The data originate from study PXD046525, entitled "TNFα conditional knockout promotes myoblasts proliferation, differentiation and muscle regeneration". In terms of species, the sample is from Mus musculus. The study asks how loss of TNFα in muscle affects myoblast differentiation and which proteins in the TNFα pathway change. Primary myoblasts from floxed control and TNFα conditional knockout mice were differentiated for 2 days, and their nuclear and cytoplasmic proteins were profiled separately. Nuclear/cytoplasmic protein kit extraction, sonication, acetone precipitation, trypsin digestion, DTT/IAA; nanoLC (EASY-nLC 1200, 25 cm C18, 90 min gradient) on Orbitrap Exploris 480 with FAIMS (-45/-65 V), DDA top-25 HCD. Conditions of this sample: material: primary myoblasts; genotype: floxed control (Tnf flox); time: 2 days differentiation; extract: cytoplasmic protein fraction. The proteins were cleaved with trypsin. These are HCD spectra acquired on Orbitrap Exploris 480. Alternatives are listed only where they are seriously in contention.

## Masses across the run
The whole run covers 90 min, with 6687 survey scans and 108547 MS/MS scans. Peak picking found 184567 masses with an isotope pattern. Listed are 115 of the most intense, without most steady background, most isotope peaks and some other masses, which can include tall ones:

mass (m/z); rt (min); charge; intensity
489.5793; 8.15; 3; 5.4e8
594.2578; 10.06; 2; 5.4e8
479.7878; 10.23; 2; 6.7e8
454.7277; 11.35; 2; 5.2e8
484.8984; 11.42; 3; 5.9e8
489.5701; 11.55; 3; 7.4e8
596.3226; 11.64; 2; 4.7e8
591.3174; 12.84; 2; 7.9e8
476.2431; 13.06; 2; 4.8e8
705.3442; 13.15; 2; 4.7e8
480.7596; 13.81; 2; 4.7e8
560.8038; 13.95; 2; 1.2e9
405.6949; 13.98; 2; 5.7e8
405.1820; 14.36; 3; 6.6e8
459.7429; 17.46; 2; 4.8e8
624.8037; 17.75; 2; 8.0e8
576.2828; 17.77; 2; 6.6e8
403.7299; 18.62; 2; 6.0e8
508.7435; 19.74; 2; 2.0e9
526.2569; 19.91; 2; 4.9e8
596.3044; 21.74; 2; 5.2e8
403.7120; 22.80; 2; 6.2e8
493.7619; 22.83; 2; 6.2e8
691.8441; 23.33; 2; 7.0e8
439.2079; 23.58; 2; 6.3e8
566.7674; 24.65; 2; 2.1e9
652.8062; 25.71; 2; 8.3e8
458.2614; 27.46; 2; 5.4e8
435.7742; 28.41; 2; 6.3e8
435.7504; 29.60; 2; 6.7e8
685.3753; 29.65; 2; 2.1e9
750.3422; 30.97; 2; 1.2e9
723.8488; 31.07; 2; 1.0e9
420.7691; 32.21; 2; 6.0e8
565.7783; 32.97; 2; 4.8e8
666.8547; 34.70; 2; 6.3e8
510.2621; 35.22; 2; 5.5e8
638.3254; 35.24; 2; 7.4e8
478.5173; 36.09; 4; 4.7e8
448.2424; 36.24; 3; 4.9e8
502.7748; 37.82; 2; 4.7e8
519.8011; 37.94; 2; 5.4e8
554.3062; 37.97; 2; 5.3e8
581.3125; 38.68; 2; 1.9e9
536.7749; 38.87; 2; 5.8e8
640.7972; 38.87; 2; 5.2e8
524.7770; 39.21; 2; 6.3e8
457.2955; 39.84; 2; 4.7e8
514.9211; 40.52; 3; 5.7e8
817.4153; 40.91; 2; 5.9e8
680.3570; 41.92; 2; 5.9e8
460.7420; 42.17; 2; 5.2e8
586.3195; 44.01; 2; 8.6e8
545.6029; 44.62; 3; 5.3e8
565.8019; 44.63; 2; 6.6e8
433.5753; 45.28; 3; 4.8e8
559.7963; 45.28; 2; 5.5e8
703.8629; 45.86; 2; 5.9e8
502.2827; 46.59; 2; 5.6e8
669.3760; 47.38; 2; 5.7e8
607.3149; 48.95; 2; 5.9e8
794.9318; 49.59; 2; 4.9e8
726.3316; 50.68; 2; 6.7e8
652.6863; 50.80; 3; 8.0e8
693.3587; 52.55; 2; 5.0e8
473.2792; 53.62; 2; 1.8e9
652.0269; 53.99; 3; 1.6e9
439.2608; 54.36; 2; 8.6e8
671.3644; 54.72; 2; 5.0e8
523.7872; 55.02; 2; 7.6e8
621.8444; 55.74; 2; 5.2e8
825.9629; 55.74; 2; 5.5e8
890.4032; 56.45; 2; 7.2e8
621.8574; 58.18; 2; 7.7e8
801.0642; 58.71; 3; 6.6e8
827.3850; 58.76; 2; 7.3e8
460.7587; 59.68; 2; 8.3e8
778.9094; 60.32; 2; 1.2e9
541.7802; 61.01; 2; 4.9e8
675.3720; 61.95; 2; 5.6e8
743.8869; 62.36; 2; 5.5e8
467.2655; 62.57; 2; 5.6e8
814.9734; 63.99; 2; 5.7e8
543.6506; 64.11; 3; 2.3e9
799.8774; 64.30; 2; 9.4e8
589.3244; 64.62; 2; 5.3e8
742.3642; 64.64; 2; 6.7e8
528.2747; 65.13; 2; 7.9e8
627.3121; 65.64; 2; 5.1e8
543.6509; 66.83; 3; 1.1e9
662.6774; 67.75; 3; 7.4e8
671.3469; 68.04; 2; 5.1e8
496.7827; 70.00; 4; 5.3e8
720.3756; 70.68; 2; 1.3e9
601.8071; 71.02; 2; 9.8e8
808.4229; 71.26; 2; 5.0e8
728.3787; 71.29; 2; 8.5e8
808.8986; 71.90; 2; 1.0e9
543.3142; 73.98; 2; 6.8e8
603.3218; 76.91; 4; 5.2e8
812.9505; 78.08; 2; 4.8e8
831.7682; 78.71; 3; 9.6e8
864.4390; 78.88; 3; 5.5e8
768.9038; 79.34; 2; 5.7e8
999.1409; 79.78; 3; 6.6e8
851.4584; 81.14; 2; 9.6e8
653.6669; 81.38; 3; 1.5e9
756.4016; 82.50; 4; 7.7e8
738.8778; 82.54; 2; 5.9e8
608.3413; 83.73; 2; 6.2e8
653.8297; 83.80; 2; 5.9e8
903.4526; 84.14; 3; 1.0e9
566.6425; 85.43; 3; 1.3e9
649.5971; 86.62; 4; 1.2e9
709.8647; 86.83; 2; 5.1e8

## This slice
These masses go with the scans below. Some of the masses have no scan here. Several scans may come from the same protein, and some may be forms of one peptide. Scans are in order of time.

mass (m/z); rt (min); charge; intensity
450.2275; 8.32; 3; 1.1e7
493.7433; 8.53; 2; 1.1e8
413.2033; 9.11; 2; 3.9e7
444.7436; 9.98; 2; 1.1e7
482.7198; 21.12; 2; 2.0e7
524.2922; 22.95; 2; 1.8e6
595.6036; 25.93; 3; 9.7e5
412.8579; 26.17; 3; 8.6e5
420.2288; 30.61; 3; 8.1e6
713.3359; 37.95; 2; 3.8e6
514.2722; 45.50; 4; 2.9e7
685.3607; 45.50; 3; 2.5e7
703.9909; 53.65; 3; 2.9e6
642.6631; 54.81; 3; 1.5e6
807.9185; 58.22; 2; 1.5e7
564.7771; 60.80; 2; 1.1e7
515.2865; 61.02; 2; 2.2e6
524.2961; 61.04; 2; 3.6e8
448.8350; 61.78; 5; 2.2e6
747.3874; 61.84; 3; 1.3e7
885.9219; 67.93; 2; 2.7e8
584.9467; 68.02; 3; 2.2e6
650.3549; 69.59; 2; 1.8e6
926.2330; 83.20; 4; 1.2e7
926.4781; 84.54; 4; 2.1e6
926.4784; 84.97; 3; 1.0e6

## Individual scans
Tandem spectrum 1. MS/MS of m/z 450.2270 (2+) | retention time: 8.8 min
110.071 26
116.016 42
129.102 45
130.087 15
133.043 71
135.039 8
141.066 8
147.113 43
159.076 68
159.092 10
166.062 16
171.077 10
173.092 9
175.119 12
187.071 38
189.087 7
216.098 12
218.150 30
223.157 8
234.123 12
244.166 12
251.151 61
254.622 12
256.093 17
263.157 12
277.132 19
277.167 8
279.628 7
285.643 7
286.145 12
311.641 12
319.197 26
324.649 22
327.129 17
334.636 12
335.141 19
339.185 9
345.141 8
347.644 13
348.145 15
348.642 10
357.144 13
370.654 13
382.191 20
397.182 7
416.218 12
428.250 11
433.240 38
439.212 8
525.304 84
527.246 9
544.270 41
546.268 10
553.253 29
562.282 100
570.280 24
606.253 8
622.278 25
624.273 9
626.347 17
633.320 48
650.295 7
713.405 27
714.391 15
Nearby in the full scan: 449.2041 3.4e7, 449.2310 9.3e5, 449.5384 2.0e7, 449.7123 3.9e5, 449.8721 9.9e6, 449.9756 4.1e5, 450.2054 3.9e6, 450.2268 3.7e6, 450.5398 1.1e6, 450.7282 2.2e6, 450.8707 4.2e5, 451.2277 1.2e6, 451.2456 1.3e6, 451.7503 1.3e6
Match: DASTPPSPK 0.99
Source protein: Calnexin (Canx, P35564)
Annotation: y_1-H2O at 129.102 | y_1-NH3 at 130.087 | y_1 at 147.113 | a_2 at 159.076 | b_2 at 187.071 | y_2 at 244.166 | b_3-H2O at 256.093 | y_5(2+) at 263.157 | b_4-H2O at 357.144 | y_4 at 428.250 | y_5 at 525.304 | y_6 at 626.347

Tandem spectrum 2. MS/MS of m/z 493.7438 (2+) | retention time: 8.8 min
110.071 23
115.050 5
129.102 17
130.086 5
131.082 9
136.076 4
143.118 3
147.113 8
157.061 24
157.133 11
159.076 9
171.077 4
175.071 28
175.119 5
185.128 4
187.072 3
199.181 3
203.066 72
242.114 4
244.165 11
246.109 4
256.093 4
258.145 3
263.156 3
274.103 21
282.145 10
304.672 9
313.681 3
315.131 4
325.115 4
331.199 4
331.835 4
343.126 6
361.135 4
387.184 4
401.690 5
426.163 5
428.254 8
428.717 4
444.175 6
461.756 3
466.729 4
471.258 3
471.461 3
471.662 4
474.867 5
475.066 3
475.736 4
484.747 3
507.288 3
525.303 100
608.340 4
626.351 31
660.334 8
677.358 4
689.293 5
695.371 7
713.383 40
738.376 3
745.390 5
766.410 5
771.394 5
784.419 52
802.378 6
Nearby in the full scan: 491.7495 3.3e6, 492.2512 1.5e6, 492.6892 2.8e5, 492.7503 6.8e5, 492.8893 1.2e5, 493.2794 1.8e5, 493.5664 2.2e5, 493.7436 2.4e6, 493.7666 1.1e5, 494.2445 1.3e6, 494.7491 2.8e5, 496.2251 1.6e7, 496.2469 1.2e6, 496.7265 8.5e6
Relative to scan 1, this peptide measures about 87.03 Da heavier. The peaks in common include scan 1's y_1, y_2, y_4, y_5, y_5(2+) and y_6. Moved by the same mass: that scan's b_2 to 274.103 (b_3 here).
Match: SDASTPPSPK 0.99
Source protein: Calnexin (Canx, P35564)
Annotation: y_1-H2O at 129.102 | y_1-NH3 at 130.086 | internal AS-CO at 131.082 | y_1 at 147.113 | internal AS at 159.076 | a_2 at 175.071 | internal DA at 187.072 | b_2 at 203.066 | y_2 at 244.165 | a_3 at 246.109 | b_3-H2O at 256.093 | y_5(2+) at 263.156 | b_3 at 274.103 | internal PPS at 282.145 | y_6-H2O(2+) at 304.672 | y_6(2+) at 313.681 | y_3 at 331.199 | b_4-H2O at 343.126 | b_4 at 361.135 | y_4 at 428.254 | b_5-H2O at 444.175 | y_5-H2O at 507.288 | y_5 at 525.303 | y_6-H2O at 608.340 | y_6 at 626.351 | y_7-H2O at 695.371 | y_7 at 713.383 | y_8-H2O at 766.410 | y_8 at 784.419

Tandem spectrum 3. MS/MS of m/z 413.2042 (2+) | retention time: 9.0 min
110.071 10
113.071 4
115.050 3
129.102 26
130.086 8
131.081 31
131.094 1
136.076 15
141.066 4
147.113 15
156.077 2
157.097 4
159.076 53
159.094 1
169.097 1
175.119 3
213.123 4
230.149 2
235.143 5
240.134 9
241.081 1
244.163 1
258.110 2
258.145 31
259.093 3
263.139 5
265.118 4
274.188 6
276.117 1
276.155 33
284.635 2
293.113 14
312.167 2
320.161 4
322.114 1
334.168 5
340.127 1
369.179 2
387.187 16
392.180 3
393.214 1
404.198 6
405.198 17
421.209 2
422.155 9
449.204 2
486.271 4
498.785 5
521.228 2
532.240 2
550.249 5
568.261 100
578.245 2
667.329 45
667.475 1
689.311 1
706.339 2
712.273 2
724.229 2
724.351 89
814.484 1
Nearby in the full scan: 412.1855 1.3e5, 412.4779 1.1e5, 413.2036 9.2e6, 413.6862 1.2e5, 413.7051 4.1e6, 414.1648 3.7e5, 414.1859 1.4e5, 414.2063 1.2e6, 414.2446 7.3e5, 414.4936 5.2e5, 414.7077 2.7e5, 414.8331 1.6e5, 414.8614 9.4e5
Match: TGVYEEK 0.99
Source protein: Calnexin (Canx, P35564)
Annotation: y_1-H2O at 129.102 | y_1-NH3 at 130.086 | a_2 at 131.081 | Imm-Y at 136.076 | b_2-H2O at 141.066 | y_1 at 147.113 | internal GV at 157.097 | b_2 at 159.076 | a_3 at 230.149 | internal VY-CO at 235.143 | b_3-H2O at 240.134 | internal EE-H2O at 241.081 | b_3 at 258.145 | internal EE at 259.093 | internal VY at 263.139 | internal YE-CO at 265.118 | y_2 at 276.155 | y_4(2+) at 284.635 | internal YE at 293.113 | internal GVY at 320.161 | y_5(2+) at 334.168 | y_3-H2O at 387.187 | internal VYE at 392.180 | a_4 at 393.214 | p-H2O(2+) at 404.198 | y_3 at 405.198 | b_4 at 421.209 | internal YEE at 422.155 | internal GVYE at 449.204 | b_5-H2O at 532.240 | b_5 at 550.249 | y_4 at 568.261 | y_5 at 667.329 | y_6-H2O at 706.339 | y_6 at 724.351

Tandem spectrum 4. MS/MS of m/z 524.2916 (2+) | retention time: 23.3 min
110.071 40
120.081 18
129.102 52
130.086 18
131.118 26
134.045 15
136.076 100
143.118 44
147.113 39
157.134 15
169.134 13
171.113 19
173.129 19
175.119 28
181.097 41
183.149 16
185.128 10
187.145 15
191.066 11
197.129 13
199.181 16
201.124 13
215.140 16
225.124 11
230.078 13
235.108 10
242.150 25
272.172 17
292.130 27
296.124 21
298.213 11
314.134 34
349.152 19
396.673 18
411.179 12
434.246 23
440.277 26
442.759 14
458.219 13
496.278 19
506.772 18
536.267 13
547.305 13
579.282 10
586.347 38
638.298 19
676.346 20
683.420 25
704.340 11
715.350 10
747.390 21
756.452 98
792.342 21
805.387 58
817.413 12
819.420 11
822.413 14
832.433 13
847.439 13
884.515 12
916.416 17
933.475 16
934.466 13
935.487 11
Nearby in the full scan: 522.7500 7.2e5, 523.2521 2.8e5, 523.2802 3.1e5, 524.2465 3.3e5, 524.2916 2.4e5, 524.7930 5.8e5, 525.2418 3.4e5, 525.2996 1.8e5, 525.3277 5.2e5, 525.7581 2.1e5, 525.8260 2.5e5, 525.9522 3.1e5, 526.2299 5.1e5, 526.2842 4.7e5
Match: YQGIWKPR 0.98
Source protein: Calnexin (Canx, P35564)
Annotation: Imm-Y at 136.076 | y_1 at 175.119 | y_2 at 272.172 | b_2 at 292.130 | b_3 at 349.152 | y_7-NH3(2+) at 434.246 | y_7(2+) at 442.759 | y_4 at 586.347 | y_6 at 756.452 | y_7 at 884.515

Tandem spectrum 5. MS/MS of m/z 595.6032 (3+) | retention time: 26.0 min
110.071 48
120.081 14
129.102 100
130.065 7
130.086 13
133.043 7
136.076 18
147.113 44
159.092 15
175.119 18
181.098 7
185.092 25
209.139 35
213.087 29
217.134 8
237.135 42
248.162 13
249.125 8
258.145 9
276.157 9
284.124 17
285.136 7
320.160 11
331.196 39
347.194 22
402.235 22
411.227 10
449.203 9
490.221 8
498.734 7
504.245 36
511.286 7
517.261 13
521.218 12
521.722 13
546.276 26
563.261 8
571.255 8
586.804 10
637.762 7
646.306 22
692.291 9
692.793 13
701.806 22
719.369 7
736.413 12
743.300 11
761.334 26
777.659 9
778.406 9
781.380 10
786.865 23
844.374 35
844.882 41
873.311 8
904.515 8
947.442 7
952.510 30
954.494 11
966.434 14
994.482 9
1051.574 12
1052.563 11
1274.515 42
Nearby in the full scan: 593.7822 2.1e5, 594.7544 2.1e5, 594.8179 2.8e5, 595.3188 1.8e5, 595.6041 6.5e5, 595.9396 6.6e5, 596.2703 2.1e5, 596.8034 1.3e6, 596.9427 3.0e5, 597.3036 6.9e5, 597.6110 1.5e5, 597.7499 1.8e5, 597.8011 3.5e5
Match: PDAVKPDDWDEDAPSK 0.99
Source protein: Calnexin (Canx, P35564)
Annotation: y_1-H2O at 129.102 | y_1-NH3 at 130.086 | y_1 at 147.113 | Imm-W at 159.092 | a_2 at 185.092 | b_2 at 213.087 | b_3 at 284.124 | y_3 at 331.196 | y_4 at 402.235 | b_5 at 511.286 | y_5 at 517.261 | y_11(2+) at 637.762 | y_6 at 646.306 | b_12(2+) at 692.291 | b_12(2+) isotope at 692.793 | y_12(2+) at 701.806 | y_7 at 761.334 | y_14(2+) at 786.865 | y_15(2+) at 844.374 | y_15(2+) isotope at 844.882 | y_11 at 1274.515

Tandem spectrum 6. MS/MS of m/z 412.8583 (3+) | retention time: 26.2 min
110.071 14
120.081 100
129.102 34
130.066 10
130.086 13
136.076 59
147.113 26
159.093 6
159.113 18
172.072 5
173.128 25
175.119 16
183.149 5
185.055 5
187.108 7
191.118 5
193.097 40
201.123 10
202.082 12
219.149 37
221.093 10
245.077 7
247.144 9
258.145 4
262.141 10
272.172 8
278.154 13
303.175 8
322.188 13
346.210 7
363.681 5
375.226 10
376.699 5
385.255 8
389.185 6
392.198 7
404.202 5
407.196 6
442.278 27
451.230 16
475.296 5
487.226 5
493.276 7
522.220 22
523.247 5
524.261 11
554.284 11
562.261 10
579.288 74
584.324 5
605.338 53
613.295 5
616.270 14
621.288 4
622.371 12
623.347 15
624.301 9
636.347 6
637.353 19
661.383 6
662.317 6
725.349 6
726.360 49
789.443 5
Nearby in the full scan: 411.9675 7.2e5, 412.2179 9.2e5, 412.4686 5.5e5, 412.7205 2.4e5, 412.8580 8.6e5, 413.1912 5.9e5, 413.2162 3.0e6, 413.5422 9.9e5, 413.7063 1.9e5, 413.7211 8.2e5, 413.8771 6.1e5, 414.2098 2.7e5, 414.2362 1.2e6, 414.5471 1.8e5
Match: DGKWEVDEMK 0.90
Source protein: Calnexin (Canx, P35564)
Annotation: y_1-H2O at 129.102 | y_1-NH3 at 130.086 | y_1 at 147.113 | Imm-W at 159.093 | y_2 at 278.154 | y_3-H2O at 389.185 | y_3 at 407.196 | b_4 at 487.226 | y_4 at 522.220 | b_5 at 616.270 | y_5 at 621.288

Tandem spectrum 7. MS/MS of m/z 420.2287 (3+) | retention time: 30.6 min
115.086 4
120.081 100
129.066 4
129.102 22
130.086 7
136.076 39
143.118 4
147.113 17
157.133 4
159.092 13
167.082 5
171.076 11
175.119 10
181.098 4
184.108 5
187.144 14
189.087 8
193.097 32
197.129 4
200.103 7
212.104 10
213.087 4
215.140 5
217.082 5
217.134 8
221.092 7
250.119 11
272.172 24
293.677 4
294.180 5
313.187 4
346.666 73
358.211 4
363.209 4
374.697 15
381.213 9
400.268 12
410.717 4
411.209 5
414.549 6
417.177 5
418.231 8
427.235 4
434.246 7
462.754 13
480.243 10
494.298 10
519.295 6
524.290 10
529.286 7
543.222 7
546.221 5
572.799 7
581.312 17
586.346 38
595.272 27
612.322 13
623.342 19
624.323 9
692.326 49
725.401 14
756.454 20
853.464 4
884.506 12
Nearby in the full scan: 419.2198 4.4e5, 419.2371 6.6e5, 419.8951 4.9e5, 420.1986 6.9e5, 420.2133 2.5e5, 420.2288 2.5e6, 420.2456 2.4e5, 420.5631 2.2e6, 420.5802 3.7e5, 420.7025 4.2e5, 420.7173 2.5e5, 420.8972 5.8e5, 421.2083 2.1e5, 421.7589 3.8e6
Relative to scan 4, this peptide measures about 211.10 Da heavier. Recurring here: scan 4's y_1, y_2, y_4, y_6 and y_7.
Match: PNYQGIWKPR 0.99
Source protein: Calnexin (Canx, P35564)
Annotation: Imm-Y at 136.076 | Imm-W at 159.092 | y_1 at 175.119 | a_2 at 184.108 | b_2 at 212.104 | y_2 at 272.172 | y_4(2+) at 293.677 | y_3 at 400.268 | p-NH3(3+) at 414.549 | y_7-NH3(2+) at 434.246 | y_8(2+) at 524.290 | b_5-NH3 at 543.222 | y_9-NH3(2+) at 572.799 | y_9(2+) at 581.312 | y_4 at 586.346 | y_6 at 756.454 | y_7 at 884.506

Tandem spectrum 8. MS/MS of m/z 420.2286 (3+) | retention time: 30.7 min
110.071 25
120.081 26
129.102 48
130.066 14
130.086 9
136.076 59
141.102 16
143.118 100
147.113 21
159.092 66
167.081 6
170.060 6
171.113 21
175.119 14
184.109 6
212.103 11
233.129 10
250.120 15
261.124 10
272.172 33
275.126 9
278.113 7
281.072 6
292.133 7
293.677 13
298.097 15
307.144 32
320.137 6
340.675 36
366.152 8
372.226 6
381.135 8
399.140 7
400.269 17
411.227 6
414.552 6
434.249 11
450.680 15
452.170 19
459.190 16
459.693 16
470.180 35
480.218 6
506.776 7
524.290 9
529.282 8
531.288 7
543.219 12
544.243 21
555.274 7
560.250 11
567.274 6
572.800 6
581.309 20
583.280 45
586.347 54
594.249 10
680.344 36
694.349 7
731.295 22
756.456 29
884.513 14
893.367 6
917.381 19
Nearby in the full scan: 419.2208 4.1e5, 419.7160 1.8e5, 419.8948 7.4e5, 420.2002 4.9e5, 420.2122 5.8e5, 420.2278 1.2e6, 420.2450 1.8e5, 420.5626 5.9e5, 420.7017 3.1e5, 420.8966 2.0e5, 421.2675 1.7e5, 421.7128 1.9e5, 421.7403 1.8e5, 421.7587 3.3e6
Same precursor as scan 7 and at about the same time. Recurring here: that scan's y_2, y_3, y_4, y_4(2+), y_6, y_7, y_8(2+) and y_9(2+).
Match: PNYQGIWKPR 0.99
Source protein: Calnexin (Canx, P35564)
Annotation: Imm-Y at 136.076 | Imm-W at 159.092 | y_1 at 175.119 | a_2 at 184.109 | b_2 at 212.103 | y_2 at 272.172 | y_4(2+) at 293.677 | y_3 at 400.269 | p-NH3(3+) at 414.552 | y_7-NH3(2+) at 434.249 | y_8(2+) at 524.290 | b_5-NH3 at 543.219 | b_5 at 560.250 | y_9-NH3(2+) at 572.800 | y_9(2+) at 581.309 | y_4 at 586.347 | y_6 at 756.456 | y_7 at 884.513

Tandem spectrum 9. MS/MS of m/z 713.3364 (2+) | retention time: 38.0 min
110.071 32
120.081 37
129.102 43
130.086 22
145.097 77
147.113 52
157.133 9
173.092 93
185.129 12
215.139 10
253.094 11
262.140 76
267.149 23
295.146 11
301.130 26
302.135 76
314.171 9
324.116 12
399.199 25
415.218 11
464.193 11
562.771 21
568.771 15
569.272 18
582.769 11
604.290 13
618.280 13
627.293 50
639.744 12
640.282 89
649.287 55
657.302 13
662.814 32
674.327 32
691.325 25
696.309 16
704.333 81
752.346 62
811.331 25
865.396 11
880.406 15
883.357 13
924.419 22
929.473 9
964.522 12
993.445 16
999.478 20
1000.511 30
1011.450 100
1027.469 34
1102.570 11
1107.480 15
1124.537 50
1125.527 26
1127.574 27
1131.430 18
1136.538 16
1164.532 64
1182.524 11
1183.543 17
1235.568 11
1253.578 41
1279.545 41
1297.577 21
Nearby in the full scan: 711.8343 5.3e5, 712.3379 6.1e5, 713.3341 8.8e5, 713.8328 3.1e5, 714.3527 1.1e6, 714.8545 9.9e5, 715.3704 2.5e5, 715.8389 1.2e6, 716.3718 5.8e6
Match: TAELSLDQFHDK plus a sodium ion in place of a proton (+21.982 Da), site not determined 0.90
Source protein: Calnexin (Canx, P35564)
Annotation: Imm-H at 110.071 | Imm-F at 120.081 | y_1-H2O at 129.102 | y_1-NH3 at 130.086 | a_2 at 145.097 | y_1 at 147.113 | b_2 at 173.092 | internal HD at 253.094 | y_2 at 262.140 | b_3 at 302.135 | internal AEL at 314.171 | y_3 at 399.199 | b_4 at 415.218 | y_9(2+) at 562.771 | b_10(2+) at 582.769 | y_10(2+) at 627.293 | b_11(2+) at 640.282 | y_5-NH3 at 657.302 | y_11(2+) at 662.814 | y_5 at 674.327 | p-H2O(2+) at 704.333 | b_7 at 752.346 | y_6 at 811.331 | b_8 at 880.406 | y_7 at 924.419 | y_8-H2O at 993.445 | a_9 at 999.478 | y_8 at 1011.450 | b_9 at 1027.469 | y_9 at 1124.537 | a_10 at 1136.538 | b_10 at 1164.532 | y_10-H2O at 1235.568 | y_10 at 1253.578

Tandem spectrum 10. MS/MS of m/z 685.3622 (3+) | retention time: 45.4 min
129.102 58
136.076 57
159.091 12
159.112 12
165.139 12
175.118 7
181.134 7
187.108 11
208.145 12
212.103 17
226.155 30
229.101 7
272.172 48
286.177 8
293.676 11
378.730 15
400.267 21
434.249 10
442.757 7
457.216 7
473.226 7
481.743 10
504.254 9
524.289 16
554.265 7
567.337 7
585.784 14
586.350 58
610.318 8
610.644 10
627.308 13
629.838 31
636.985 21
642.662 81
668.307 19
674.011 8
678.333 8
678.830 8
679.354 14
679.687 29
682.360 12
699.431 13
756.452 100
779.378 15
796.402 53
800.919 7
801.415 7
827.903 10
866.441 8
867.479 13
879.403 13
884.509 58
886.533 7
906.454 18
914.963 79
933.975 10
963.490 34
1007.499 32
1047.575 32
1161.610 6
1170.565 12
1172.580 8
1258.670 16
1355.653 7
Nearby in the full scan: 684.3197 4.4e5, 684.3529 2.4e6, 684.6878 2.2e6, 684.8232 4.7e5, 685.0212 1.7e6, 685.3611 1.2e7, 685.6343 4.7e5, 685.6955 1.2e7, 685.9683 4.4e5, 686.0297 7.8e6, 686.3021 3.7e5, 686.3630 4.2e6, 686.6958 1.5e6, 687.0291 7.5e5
Compared with scan 7, this peptide measures about 795.40 Da heavier. Shared peaks include that scan's y_1, y_2, y_3, y_4, y_4(2+), y_6, y_7 and y_8(2+). Moved by the same mass: scan 7's b_2 to 1007.499 (b_9 here).
Match: KPPMIDNPNYQGIWKPR 0.99
Source protein: Calnexin (Canx, P35564)
Annotation: Imm-Y at 136.076 | Imm-W at 159.091 | y_1 at 175.118 | b_2-H2O at 208.145 | internal NP at 212.103 | b_2 at 226.155 | internal PM at 229.101 | y_2 at 272.172 | y_4(2+) at 293.676 | y_6(2+) at 378.730 | y_3 at 400.267 | y_7-NH3(2+) at 434.249 | y_7(2+) at 442.757 | internal PMID at 457.216 | b_9(2+) at 504.254 | y_8(2+) at 524.289 | internal PPMID at 554.265 | b_5 at 567.337 | b_10(2+) at 585.784 | y_4 at 586.350 | y_10(2+) at 629.838 | y_16(3+) at 642.662 | internal PPMIDN at 668.307 | b_12(2+) at 678.333 | b_12(2+) isotope at 678.830 | p-H2O(3+) at 679.354 | p-NH3(3+) at 679.687 | b_6 at 682.360 | y_5 at 699.431 | y_6 at 756.452 | b_7-NH3 at 779.378 | b_7 at 796.402 | y_13(2+) at 800.919 | y_13(2+) isotope at 801.415 | b_14(2+) at 827.903 | y_14(2+) at 866.441 | y_7-NH3 at 867.479 | y_7 at 884.509 | y_15-NH3(2+) at 906.454 | y_15(2+) at 914.963 | y_16(2+) at 963.490 | b_9 at 1007.499 | y_8 at 1047.575 | y_9 at 1161.610 | b_10 at 1170.565 | y_10 at 1258.670 | b_12 at 1355.653

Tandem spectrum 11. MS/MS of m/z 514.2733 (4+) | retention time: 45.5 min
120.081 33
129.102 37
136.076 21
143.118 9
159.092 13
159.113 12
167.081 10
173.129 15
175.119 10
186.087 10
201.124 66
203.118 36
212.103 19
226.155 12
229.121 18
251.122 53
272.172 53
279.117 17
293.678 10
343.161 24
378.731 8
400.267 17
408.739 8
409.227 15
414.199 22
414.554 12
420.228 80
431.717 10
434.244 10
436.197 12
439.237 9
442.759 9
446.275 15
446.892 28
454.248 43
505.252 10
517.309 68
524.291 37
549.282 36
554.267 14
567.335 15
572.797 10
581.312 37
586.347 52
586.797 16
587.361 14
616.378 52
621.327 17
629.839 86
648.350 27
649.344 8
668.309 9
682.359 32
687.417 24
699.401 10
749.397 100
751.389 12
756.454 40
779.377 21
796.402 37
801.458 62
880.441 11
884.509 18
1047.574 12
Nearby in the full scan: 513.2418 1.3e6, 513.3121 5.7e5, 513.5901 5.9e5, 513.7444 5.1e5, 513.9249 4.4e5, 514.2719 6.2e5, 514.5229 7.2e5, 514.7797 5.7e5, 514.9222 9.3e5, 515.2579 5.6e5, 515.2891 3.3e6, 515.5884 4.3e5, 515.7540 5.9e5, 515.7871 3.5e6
Same neutral mass as scan 10, at another charge and at about the same time. Recurring here: that scan's y_4(2+), y_6, y_6(2+), y_7, y_7(2+), y_8, y_8(2+) and y_10(2+).
Match: KPPMIDNPNYQGIWKPR 0.99
Source protein: Calnexin (Canx, P35564)
Annotation: Imm-Y at 136.076 | Imm-W at 159.092 | y_1 at 175.119 | internal QG at 186.087 | internal ID-CO at 201.124 | internal NP at 212.103 | b_2 at 226.155 | internal ID at 229.121 | y_2 at 272.172 | y_4(2+) at 293.678 | internal IDN at 343.161 | y_6(2+) at 378.731 | y_3 at 400.267 | y_10(3+) at 420.228 | y_7-NH3(2+) at 434.244 | internal PPMI at 439.237 | y_7(2+) at 442.759 | b_4 at 454.248 | y_8(2+) at 524.291 | internal PPMID at 554.267 | b_5 at 567.335 | y_9-NH3(2+) at 572.797 | y_9(2+) at 581.312 | y_4 at 586.347 | y_10-NH3(2+) at 621.327 | y_10(2+) at 629.839 | internal PPMIDN at 668.309 | b_6 at 682.359 | y_6 at 756.454 | b_7-NH3 at 779.377 | b_7 at 796.402 | y_7 at 884.509 | y_8 at 1047.574

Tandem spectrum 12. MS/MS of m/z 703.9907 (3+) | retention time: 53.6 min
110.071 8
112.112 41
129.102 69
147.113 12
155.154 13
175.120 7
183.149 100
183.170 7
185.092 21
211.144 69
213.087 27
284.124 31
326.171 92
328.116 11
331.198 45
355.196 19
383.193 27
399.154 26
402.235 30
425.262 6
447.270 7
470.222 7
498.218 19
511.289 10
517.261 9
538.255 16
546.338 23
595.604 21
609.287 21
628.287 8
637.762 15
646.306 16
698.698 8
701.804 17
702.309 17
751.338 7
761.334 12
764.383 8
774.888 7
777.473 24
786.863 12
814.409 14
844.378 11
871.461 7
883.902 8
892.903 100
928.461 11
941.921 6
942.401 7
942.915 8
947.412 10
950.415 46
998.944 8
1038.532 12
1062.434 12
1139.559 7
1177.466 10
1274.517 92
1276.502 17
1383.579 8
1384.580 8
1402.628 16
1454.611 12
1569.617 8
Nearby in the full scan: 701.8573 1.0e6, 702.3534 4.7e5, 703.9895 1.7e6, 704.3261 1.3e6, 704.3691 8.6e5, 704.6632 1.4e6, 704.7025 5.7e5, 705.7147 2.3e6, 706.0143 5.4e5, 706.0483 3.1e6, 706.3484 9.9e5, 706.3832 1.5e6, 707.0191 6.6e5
Against scan 5, this peptide measures about 325.16 Da heavier. Recurring here: that scan's y_5, y_6, y_7, y_11, y_11(2+), y_12(2+), y_14(2+) and y_15(2+). Moved by the same mass: that scan's b_2 to 538.255 (b_5 here), b_3 to 609.287 (b_6 here).
Match: (+26.02)-IADPDAVKPDDWDEDAPSK 0.80
Source protein: Calnexin (Canx, P35564), if the peptide is right
Annotation: a_1 at 112.112 | y_1-H2O at 129.102 | y_1 at 147.113 | a_2 at 183.149 | internal PS at 185.092 | b_2 at 211.144 | internal DP at 213.087 | internal ADP at 284.124 | b_3 at 326.171 | internal DPD at 328.116 | y_3 at 331.198 | internal PDAV at 383.193 | internal ADPD at 399.154 | y_4 at 402.235 | internal PDAVK at 511.289 | y_5 at 517.261 | b_5 at 538.255 | y_16(3+) at 595.604 | b_6 at 609.287 | y_11(2+) at 637.762 | y_6 at 646.306 | y_12(2+) at 701.804 | y_12(2+) isotope at 702.309 | y_13(2+) at 751.338 | y_7 at 761.334 | y_14(2+) at 786.863 | y_15(2+) at 844.378 | y_16-H2O(2+) at 883.902 | y_16(2+) at 892.903 | y_8 at 947.412 | y_17(2+) at 950.415 | y_9 at 1062.434 | y_10 at 1177.466 | y_11 at 1274.517

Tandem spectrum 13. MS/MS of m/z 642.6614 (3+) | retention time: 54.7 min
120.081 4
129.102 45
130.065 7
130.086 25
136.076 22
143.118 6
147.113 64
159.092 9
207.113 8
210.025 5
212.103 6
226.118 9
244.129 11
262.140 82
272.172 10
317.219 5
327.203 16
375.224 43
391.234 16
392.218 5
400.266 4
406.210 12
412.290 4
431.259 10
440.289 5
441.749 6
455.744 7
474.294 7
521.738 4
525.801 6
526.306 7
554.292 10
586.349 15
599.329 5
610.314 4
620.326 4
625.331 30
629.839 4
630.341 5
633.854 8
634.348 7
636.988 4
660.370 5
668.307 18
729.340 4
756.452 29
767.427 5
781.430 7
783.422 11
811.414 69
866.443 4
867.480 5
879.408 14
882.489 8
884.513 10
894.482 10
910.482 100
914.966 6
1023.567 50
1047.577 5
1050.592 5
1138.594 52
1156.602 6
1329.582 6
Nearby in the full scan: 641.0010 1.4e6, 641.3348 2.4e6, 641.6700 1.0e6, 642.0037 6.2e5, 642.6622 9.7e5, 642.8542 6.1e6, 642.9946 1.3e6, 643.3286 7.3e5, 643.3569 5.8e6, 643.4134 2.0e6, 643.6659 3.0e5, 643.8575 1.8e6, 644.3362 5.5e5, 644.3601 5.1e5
Relative to scan 11, this peptide measures about 128.10 Da lighter. Recurring here: that scan's y_2, y_3, y_4, y_6, y_7, y_8 and y_10(2+). Moved by the same mass: that scan's b_7 to 668.307 (b_6 here).
Match: PPMIDNPNYQGIWKPR 0.99
Source protein: Calnexin (Canx, P35564)
Annotation: Imm-Y at 136.076 | Imm-W at 159.092 | y_2 at 272.172 | y_3 at 400.266 | y_4 at 586.349 | y_15(3+) at 610.314 | y_10(2+) at 629.839 | y_10(2+) isotope at 630.341 | p-NH3(3+) at 636.988 | b_6 at 668.307 | y_6 at 756.452 | y_14(2+) at 866.443 | y_7-NH3 at 867.480 | b_8 at 879.408 | y_7 at 884.513 | y_15(2+) at 914.966 | y_8 at 1047.577

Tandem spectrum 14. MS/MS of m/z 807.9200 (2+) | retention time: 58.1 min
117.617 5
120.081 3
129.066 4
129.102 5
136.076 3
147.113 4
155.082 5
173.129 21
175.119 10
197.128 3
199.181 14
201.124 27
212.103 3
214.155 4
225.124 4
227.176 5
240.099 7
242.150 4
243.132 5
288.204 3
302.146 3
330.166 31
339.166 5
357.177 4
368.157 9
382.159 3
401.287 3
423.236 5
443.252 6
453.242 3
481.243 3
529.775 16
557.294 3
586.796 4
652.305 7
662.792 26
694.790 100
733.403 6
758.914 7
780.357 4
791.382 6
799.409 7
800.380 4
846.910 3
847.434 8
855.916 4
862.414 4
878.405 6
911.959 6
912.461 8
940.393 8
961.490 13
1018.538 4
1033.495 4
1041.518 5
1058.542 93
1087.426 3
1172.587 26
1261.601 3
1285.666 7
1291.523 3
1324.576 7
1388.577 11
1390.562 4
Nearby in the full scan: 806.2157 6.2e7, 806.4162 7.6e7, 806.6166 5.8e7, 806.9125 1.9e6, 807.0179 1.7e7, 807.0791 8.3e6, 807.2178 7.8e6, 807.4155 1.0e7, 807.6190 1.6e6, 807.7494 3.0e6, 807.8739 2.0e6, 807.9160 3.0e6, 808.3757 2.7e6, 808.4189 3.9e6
Match: SLELNPNNC(+57.02)TALLR 0.99
Source protein: Protein SGT1 homolog (Sugt1, Q9CX34)
Annotation: a_2 at 173.129 | y_1 at 175.119 | b_2 at 201.124 | internal NP at 212.103 | internal LE-H2O at 225.124 | internal LE at 243.132 | y_2 at 288.204 | b_3 at 330.166 | internal ELN-H2O at 339.166 | internal ELN at 357.177 | y_3 at 401.287 | b_4 at 443.252 | y_9(2+) at 529.775 | b_5 at 557.294 | y_10(2+) at 586.796 | y_6 at 733.403 | p-NH3(2+) at 799.409 | y_8 at 961.490 | y_9-NH3 at 1041.518 | y_9 at 1058.542 | y_10 at 1172.587 | y_11 at 1285.666
Probable co-eluting peptide: IIPGFM(+15.99)C(+57.02)QGGDFTR/2 at m/z 807.87, with b_2 at 227.176 | y_3 at 423.236 | y_6 at 652.305 | y_8 at 940.393 | y_9 at 1087.426 | y_11 at 1291.523 | y_12 at 1388.577

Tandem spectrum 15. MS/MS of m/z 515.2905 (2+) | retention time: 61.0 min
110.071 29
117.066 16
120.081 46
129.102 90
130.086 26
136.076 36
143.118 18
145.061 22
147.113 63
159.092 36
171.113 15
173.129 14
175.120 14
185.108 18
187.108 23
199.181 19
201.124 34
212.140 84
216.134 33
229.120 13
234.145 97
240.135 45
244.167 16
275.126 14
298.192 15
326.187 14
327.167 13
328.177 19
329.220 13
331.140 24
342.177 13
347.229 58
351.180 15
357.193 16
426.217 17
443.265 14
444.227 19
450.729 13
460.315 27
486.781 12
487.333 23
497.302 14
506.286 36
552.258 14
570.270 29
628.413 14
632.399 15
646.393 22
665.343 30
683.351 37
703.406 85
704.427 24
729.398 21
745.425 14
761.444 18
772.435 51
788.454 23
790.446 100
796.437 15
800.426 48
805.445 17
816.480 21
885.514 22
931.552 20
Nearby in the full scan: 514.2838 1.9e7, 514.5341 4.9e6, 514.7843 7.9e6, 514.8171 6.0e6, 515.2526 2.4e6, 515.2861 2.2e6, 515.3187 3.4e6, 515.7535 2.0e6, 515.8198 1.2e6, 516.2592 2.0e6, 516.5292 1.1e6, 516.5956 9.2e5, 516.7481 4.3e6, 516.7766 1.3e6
Match: GSLS(-18.01)GWILSK 0.85
Source protein: Calnexin (Canx, P35564)
Annotation: a_2 at 117.066 | y_1-H2O at 129.102 | y_1-NH3 at 130.086 | b_2 at 145.061 | y_1 at 147.113 | Imm-W at 159.092 | internal SL-CO at 173.129 | internal SL at 201.124 | y_2-H2O at 216.134 | y_2 at 234.145 | b_3-H2O at 240.135 | b_4 at 327.167 | y_3-H2O at 329.220 | y_3 at 347.229 | internal GWI at 357.193 | internal LS(-18.01)GW at 426.217 | y_8(2+) at 443.265 | y_4 at 460.315 | y_9(2+) at 486.781 | p-H2O(2+) at 506.286 | b_6-H2O at 552.258 | b_6 at 570.270 | y_5 at 646.393 | b_7-H2O at 665.343 | b_7 at 683.351 | y_7 at 772.435 | b_8 at 796.437 | y_8 at 885.514

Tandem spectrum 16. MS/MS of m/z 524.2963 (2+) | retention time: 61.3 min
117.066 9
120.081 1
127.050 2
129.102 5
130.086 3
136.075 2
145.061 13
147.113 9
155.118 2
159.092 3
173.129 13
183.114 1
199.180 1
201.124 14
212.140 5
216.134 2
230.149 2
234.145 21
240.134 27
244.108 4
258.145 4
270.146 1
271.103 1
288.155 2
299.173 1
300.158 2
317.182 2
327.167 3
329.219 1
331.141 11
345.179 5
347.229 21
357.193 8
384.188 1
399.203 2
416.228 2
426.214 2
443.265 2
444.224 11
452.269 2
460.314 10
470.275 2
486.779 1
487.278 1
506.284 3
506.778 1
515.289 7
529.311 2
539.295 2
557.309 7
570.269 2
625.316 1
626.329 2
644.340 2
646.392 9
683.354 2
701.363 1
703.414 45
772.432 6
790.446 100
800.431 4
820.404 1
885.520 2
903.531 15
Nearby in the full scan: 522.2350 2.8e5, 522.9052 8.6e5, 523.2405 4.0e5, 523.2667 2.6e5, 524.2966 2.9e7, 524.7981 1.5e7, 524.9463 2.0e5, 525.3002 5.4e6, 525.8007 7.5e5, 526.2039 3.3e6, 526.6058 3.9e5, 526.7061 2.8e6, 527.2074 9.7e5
Against scan 15, the neutral mass is about 18.01 Da heavier. The peaks in common include scan 15's b_2, y_1, y_2, y_3, y_4 and y_5. Shifted by that mass, divided by the ion's charge: scan 15's b_4 to 345.179, b_7 to 701.363, y_7 to 790.446, y_8 to 903.531, y_8(2+) to 452.269.
Match: GSLSGWILSK 0.99
Source protein: Calnexin (Canx, P35564)
Annotation: a_2 at 117.066 | b_2-H2O at 127.050 | y_1-H2O at 129.102 | y_1-NH3 at 130.086 | b_2 at 145.061 | y_1 at 147.113 | Imm-W at 159.092 | internal SL-CO at 173.129 | internal SL-H2O at 183.114 | internal SL at 201.124 | y_2-H2O at 216.134 | a_3 at 230.149 | y_2 at 234.145 | b_3-H2O at 240.134 | internal GW at 244.108 | b_3 at 258.145 | internal SLS-H2O at 270.146 | internal SLS at 288.155 | a_4 at 317.182 | b_4-H2O at 327.167 | y_3-H2O at 329.219 | internal SGW at 331.141 | b_4 at 345.179 | y_3 at 347.229 | internal GWI at 357.193 | b_5-H2O at 384.188 | y_8-H2O(2+) at 443.265 | internal LSGW at 444.224 | y_8(2+) at 452.269 | y_4 at 460.314 | internal GWIL at 470.275 | y_9-H2O(2+) at 486.779 | y_9-H2O(2+) isotope at 487.278 | p-H2O(2+) at 515.289 | b_6-H2O at 570.269 | y_5 at 646.392 | b_7-H2O at 683.354 | b_7 at 701.363 | y_6 at 703.414 | y_7-H2O at 772.432 | y_7 at 790.446 | y_8-H2O at 885.520 | y_8 at 903.531

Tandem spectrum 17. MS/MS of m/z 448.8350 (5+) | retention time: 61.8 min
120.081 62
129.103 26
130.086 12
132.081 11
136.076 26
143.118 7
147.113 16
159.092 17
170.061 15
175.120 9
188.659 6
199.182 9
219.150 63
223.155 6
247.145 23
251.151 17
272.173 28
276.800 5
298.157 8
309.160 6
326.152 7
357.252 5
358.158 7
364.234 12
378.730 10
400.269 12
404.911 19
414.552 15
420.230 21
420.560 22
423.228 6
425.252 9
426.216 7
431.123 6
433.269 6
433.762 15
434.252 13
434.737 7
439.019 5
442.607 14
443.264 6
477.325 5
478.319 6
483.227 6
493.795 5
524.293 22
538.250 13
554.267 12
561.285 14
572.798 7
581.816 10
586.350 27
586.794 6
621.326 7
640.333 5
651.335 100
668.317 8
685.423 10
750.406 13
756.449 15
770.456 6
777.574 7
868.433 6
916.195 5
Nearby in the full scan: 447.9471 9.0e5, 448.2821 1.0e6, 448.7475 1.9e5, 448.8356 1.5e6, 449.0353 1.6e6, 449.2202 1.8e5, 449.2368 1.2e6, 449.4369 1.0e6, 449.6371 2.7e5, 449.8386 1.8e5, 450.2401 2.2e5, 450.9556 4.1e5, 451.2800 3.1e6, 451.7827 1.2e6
Against scan 10, this peptide measures about 186.07 Da heavier. The peaks in common include scan 10's y_1, y_2, y_3, y_4, y_6, y_6(2+) and y_8(2+). Shifted by that mass: scan 10's b_6 to 868.433 (b_7 here).
Match: WKPPMIDNPNYQGIWKPR 0.99
Source protein: Calnexin (Canx, P35564)
Annotation: Imm-Y at 136.076 | Imm-W at 159.092 | y_1 at 175.120 | y_2 at 272.173 | b_2-NH3 at 298.157 | internal PPM at 326.152 | y_6(2+) at 378.730 | y_3 at 400.269 | y_10(3+) at 420.230 | y_10(3+) isotope at 420.560 | b_7-NH3(2+) at 426.216 | y_7-NH3(2+) at 434.252 | b_8-NH3(2+) at 483.227 | y_8(2+) at 524.293 | internal PPMID at 554.267 | y_9-NH3(2+) at 572.798 | y_4 at 586.350 | y_10-NH3(2+) at 621.326 | b_5 at 640.333 | y_6 at 756.449 | b_7 at 868.433

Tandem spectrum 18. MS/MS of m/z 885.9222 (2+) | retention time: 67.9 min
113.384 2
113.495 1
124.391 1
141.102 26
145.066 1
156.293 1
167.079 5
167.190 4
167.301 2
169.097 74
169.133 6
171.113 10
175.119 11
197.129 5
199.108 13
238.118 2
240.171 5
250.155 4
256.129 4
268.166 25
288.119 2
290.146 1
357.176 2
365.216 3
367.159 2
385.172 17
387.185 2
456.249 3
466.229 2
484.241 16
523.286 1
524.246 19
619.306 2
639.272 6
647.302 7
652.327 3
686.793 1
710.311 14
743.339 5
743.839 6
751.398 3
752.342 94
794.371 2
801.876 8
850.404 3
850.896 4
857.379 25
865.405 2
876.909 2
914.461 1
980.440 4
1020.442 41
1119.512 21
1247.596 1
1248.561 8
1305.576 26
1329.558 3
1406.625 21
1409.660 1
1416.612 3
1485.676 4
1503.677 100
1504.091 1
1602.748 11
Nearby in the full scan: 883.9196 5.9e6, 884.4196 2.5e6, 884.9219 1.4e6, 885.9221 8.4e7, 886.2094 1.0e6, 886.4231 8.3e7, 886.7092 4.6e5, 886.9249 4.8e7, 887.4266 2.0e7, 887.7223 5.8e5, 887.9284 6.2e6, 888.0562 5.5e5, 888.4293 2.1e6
Match: APVPTGEVYFADSFDR 0.99
Source protein: Calnexin (Canx, P35564)
Annotation: a_2 at 141.102 | b_2 at 169.097 | internal PV-CO at 169.133 | internal PT-CO at 171.113 | y_1 at 175.119 | internal PV at 197.129 | internal PT at 199.108 | internal PTG-H2O at 238.118 | a_3 at 240.171 | b_3-H2O at 250.155 | internal PTG at 256.129 | b_3 at 268.166 | internal TGE at 288.119 | y_2 at 290.146 | b_4 at 365.216 | internal PTGE at 385.172 | internal TGEV at 387.185 | internal PTGEV at 484.241 | b_6 at 523.286 | y_4 at 524.246 | y_5 at 639.272 | internal PTGEVY at 647.302 | b_7 at 652.327 | y_6 at 710.311 | y_13-H2O(2+) at 743.339 | y_13-H2O(2+) isotope at 743.839 | b_8 at 751.398 | y_13(2+) at 752.342 | y_14(2+) at 801.876 | y_15(2+) at 850.404 | y_7 at 857.379 | p-H2O(2+) at 876.909 | b_9 at 914.461 | y_8 at 1020.442 | y_9 at 1119.512 | b_12 at 1247.596 | y_10 at 1248.561 | y_11 at 1305.576 | y_12 at 1406.625 | y_13-H2O at 1485.676 | y_13 at 1503.677 | y_14 at 1602.748

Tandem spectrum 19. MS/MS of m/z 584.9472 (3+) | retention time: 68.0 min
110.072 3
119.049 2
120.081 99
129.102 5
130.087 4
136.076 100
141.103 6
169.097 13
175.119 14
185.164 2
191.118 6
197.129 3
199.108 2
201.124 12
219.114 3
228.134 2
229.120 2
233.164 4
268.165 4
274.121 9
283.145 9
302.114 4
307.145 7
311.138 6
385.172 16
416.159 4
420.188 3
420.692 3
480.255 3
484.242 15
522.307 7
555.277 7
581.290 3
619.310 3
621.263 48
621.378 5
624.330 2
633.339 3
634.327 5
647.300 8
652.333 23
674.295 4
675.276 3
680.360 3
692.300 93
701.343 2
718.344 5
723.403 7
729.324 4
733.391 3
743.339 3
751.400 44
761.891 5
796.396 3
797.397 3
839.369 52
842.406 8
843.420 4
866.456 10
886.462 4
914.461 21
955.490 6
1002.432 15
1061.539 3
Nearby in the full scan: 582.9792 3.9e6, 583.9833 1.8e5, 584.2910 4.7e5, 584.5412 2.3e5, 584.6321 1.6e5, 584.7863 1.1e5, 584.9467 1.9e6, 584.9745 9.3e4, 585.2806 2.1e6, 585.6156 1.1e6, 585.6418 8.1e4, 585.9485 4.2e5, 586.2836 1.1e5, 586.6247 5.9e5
Match: APVPTGEVYFADS(-18.01)FDR 0.30; or APVPTGEVYFAD(-18.01)SFDR 0.30; or APVPTGEVYFADSFD(-18.01)R 0.25
Source protein: Calnexin (Canx, P35564)
Annotation under the best match: Imm-F at 120.081 | Imm-Y at 136.076 | a_2 at 141.103 | b_2 at 169.097 | y_1 at 175.119 | internal PV at 197.129 | internal PT at 199.108 | internal EV-CO at 201.124 | y_3(2+) at 219.114 | internal EV at 229.120 | b_3 at 268.165 | y_5(2+) at 311.138 | internal PTGE at 385.172 | y_7(2+) at 420.188 | internal PTGEV at 484.242 | internal PVPTGE at 581.290 | y_5 at 621.263 | b_7-H2O at 634.327 | b_7 at 652.333 | y_6-H2O at 674.295 | y_6-NH3 at 675.276 | y_6 at 692.300 | a_8 at 723.403 | b_8-H2O at 733.391 | y_13(2+) at 743.339 | b_8 at 751.400 | y_7 at 839.369 | a_9 at 886.462 | b_9 at 914.461 | y_8 at 1002.432 | b_10 at 1061.539

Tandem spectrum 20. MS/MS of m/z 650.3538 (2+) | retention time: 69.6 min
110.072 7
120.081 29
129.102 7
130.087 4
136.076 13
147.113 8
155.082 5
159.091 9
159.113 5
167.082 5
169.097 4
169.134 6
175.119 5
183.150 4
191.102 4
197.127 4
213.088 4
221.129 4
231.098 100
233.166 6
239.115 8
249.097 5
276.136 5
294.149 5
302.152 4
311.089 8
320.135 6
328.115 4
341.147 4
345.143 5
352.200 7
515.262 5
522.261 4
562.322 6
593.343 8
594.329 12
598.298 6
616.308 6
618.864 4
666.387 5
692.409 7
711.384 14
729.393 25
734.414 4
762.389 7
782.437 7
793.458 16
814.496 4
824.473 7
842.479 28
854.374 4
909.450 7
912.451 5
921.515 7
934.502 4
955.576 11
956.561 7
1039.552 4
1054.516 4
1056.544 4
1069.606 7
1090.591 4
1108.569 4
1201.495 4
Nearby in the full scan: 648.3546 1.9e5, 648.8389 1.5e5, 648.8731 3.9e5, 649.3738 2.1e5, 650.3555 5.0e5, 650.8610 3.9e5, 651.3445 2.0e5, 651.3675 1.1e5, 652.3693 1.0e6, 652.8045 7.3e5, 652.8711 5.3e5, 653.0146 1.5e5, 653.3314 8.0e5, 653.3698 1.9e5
Match: THLYTLILNPD 0.99
Source protein: Calnexin (Canx, P35564)
Annotation: Imm-H at 110.072 | Imm-Y at 136.076 | y_2-H2O at 213.088 | y_2 at 231.098 | b_2 at 239.115 | y_3-NH3 at 328.115 | y_3 at 345.143 | b_3 at 352.200 | b_4 at 515.262 | b_5-H2O at 598.298 | b_5 at 616.308 | y_6-H2O at 666.387 | b_6-H2O at 711.384 | b_6 at 729.393 | b_7-H2O at 824.473 | b_7 at 842.479 | b_8 at 955.576 | b_9 at 1069.606

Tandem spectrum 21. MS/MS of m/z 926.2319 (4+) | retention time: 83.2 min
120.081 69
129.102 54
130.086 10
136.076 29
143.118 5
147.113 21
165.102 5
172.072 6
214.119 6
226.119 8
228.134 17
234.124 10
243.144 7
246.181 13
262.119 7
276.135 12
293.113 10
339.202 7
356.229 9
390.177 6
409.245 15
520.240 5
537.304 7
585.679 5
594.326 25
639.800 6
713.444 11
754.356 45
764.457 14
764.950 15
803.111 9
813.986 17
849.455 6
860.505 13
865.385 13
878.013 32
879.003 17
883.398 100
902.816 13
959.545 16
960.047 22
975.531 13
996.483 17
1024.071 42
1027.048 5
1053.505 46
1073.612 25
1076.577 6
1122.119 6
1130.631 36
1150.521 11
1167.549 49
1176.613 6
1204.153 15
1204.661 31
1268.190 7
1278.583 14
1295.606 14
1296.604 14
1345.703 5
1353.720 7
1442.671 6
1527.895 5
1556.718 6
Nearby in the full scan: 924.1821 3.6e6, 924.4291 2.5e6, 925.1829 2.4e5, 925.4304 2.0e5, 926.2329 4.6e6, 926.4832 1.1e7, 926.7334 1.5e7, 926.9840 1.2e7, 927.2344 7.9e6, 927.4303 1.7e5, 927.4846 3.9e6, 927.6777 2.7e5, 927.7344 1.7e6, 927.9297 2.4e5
Match: LNKPFLFDTKPLIVQYEVNFQNGIEC(+57.02)GGAYVK 0.99
Source protein: Calnexin (Canx, P35564)
Annotation: Imm-F at 120.081 | y_1-H2O at 129.102 | y_1-NH3 at 130.086 | Imm-Y at 136.076 | y_1 at 147.113 | internal NG at 172.072 | internal VN at 214.119 | b_2 at 228.134 | internal NF-CO at 234.124 | internal NK at 243.144 | y_2 at 246.181 | internal NF at 262.119 | internal FQ at 276.135 | internal YE at 293.113 | b_3-NH3 at 339.202 | b_3 at 356.229 | internal NFQ at 390.177 | y_3 at 409.245 | internal VQYE at 520.240 | y_5 at 537.304 | b_15(3+) at 585.679 | y_6 at 594.326 | y_12-NH3(2+) at 639.800 | y_7 at 754.356 | b_13(2+) at 764.457 | b_20(3+) at 803.111 | b_14(2+) at 813.986 | b_7 at 860.505 | y_8-H2O at 865.385 | b_15(2+) at 878.013 | y_8 at 883.398 | b_23(3+) at 902.816 | b_16(2+) at 959.545 | b_16(2+) isotope at 960.047 | b_8 at 975.531 | y_9 at 996.483 | b_17(2+) at 1024.071 | y_10 at 1053.505 | b_18(2+) at 1073.612 | b_9 at 1076.577 | b_19-NH3(2+) at 1122.119 | b_19(2+) at 1130.631 | y_11-NH3 at 1150.521 | y_11 at 1167.549 | b_20(2+) at 1204.153 | b_20(2+) isotope at 1204.661 | b_21(2+) at 1268.190 | y_12-NH3 at 1278.583 | y_12 at 1295.606 | y_12 isotope at 1296.604 | b_23(2+) at 1353.720 | y_13 at 1442.671 | b_13 at 1527.895 | y_14 at 1556.718

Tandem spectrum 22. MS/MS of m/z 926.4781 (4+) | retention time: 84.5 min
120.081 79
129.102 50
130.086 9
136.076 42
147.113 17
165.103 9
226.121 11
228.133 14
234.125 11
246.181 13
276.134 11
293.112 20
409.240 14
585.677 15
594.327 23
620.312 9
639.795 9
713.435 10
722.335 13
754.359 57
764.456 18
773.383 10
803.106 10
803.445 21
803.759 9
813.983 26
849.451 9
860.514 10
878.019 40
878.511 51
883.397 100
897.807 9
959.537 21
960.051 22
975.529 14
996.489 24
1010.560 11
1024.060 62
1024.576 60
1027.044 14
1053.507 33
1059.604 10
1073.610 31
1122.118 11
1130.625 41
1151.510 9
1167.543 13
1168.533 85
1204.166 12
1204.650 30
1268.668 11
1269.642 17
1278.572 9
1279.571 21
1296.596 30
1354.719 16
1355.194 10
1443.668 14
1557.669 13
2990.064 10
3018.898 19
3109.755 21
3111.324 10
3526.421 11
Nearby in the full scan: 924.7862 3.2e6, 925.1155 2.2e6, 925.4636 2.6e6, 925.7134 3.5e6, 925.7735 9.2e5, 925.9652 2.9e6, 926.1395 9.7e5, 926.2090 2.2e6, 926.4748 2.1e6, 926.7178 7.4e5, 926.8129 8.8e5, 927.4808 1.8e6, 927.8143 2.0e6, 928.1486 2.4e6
Against scan 21, the neutral mass is about 0.98 Da heavier. The peaks in common include that scan's y_1, y_2, y_3, y_6, y_7, y_8, y_9 and y_10. Shifted by that mass: scan 21's y_11 to 1168.533, y_12 to 1296.596, y_13 to 1443.668, y_14 to 1557.669.
Match: LNKPFLFDTKPLIVQYEVNFQN(+0.98)GIEC(+57.02)GGAYVK 0.99
Source protein: Calnexin (Canx, P35564)
Annotation: Imm-F at 120.081 | y_1-H2O at 129.102 | y_1-NH3 at 130.086 | Imm-Y at 136.076 | y_1 at 147.113 | b_2 at 228.133 | y_2 at 246.181 | internal FQ at 276.134 | internal YE at 293.112 | y_3 at 409.240 | b_15(3+) at 585.677 | y_6 at 594.327 | internal PFLFD at 620.312 | y_12-H2O(2+) at 639.795 | b_6 at 713.435 | y_13(2+) at 722.335 | y_7 at 754.359 | b_13(2+) at 764.456 | b_20(3+) at 803.106 | b_20(3+) isotope at 803.445 | b_14(2+) at 813.983 | b_7 at 860.514 | b_15(2+) at 878.019 | y_8 at 883.397 | b_16(2+) at 959.537 | b_8 at 975.529 | y_9 at 996.489 | b_17(2+) at 1024.060 | y_10 at 1053.507 | b_18(2+) at 1073.610 | b_19-NH3(2+) at 1122.118 | b_19(2+) at 1130.625 | y_11-NH3 at 1151.510 | y_11 at 1168.533 | b_20(2+) at 1204.166 | b_10 at 1204.650 | y_12-H2O at 1278.572 | y_12-NH3 at 1279.571 | y_12 at 1296.596 | y_13 at 1443.668 | y_14 at 1557.669

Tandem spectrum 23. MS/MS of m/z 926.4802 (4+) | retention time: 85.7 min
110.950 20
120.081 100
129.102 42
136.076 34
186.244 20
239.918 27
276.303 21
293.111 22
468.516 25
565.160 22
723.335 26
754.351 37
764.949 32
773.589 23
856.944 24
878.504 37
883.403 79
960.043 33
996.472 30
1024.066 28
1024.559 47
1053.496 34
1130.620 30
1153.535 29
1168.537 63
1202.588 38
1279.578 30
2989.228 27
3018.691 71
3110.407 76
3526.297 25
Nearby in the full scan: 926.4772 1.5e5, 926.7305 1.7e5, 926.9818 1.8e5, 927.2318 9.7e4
Match: LN(+0.98)KPFLFDTKPLIVQYEVNFQNGIEC(+57.02)GGAYVK 0.40; or LNKPFLFDTKPLIVQYEVNFQN(+0.98)GIEC(+57.02)GGAYVK 0.40
Source protein: Calnexin (Canx, P35564)
Annotation under the best match: Imm-F at 120.081 | y_1-H2O at 129.102 | Imm-Y at 136.076 | internal YE at 293.111 | y_7 at 754.351 | b_13(2+) at 764.949 | b_15(2+) at 878.504 | y_8 at 883.403 | b_16(2+) at 960.043 | y_9 at 996.472 | b_17(2+) at 1024.559 | y_10 at 1053.496

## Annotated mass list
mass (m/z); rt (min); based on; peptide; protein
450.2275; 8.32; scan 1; DASTPPSPK; Canx
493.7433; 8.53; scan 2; SDASTPPSPK; Canx
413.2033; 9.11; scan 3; TGVYEEK; Canx
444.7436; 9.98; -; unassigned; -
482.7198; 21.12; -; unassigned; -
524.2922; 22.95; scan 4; YQGIWKPR; Canx
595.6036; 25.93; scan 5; PDAVKPDDWDEDAPSK; Canx
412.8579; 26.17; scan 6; DGKWEVDEMK; Canx
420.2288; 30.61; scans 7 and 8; PNYQGIWKPR; Canx
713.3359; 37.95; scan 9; TAELSLDQFHDK with a sodium ion in place of a proton (+21.982 Da); the site is not settled; Canx
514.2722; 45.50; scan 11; KPPMIDNPNYQGIWKPR; Canx
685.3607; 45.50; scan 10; KPPMIDNPNYQGIWKPR; Canx
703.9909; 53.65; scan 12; (+26.02)-IADPDAVKPDDWDEDAPSK (uncertain); Canx, if the peptide is right
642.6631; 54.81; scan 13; PPMIDNPNYQGIWKPR; Canx
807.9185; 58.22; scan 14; SLELNPNNC(+57.02)TALLR; Sugt1
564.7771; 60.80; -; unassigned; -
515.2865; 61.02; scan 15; GSLS(-18.01)GWILSK; Canx
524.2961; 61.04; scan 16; GSLSGWILSK; Canx
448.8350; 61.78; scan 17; WKPPMIDNPNYQGIWKPR; Canx
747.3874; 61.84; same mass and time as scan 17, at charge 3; WKPPMIDNPNYQGIWKPR; Canx
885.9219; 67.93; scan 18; APVPTGEVYFADSFDR; Canx
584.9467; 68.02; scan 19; APVPTGEVYFADS(-18.01)FDR (site uncertain); Canx
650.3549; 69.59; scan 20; THLYTLILNPD; Canx
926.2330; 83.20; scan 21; LNKPFLFDTKPLIVQYEVNFQNGIEC(+57.02)GGAYVK; Canx
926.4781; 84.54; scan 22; LNKPFLFDTKPLIVQYEVNFQN(+0.98)GIEC(+57.02)GGAYVK; Canx
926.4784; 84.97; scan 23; LN(+0.98)KPFLFDTKPLIVQYEVNFQNGIEC(+57.02)GGAYVK (site uncertain); Canx

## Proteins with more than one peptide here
- Scans 1, 2, 3, 4, 5, 6, 7, 8, 9, 10, 11, 13, 15, 16, 17, 18, 19, 20, 21, 22 and 23: 15 peptides of Calnexin (Canx, P35564). These scans cover residues 49-58, 63-88, 102-111, 136-167, 172-183, 212-218, 236-246, 297-312 and 384-401 of its 591 residues. Scan 12 may belong here too.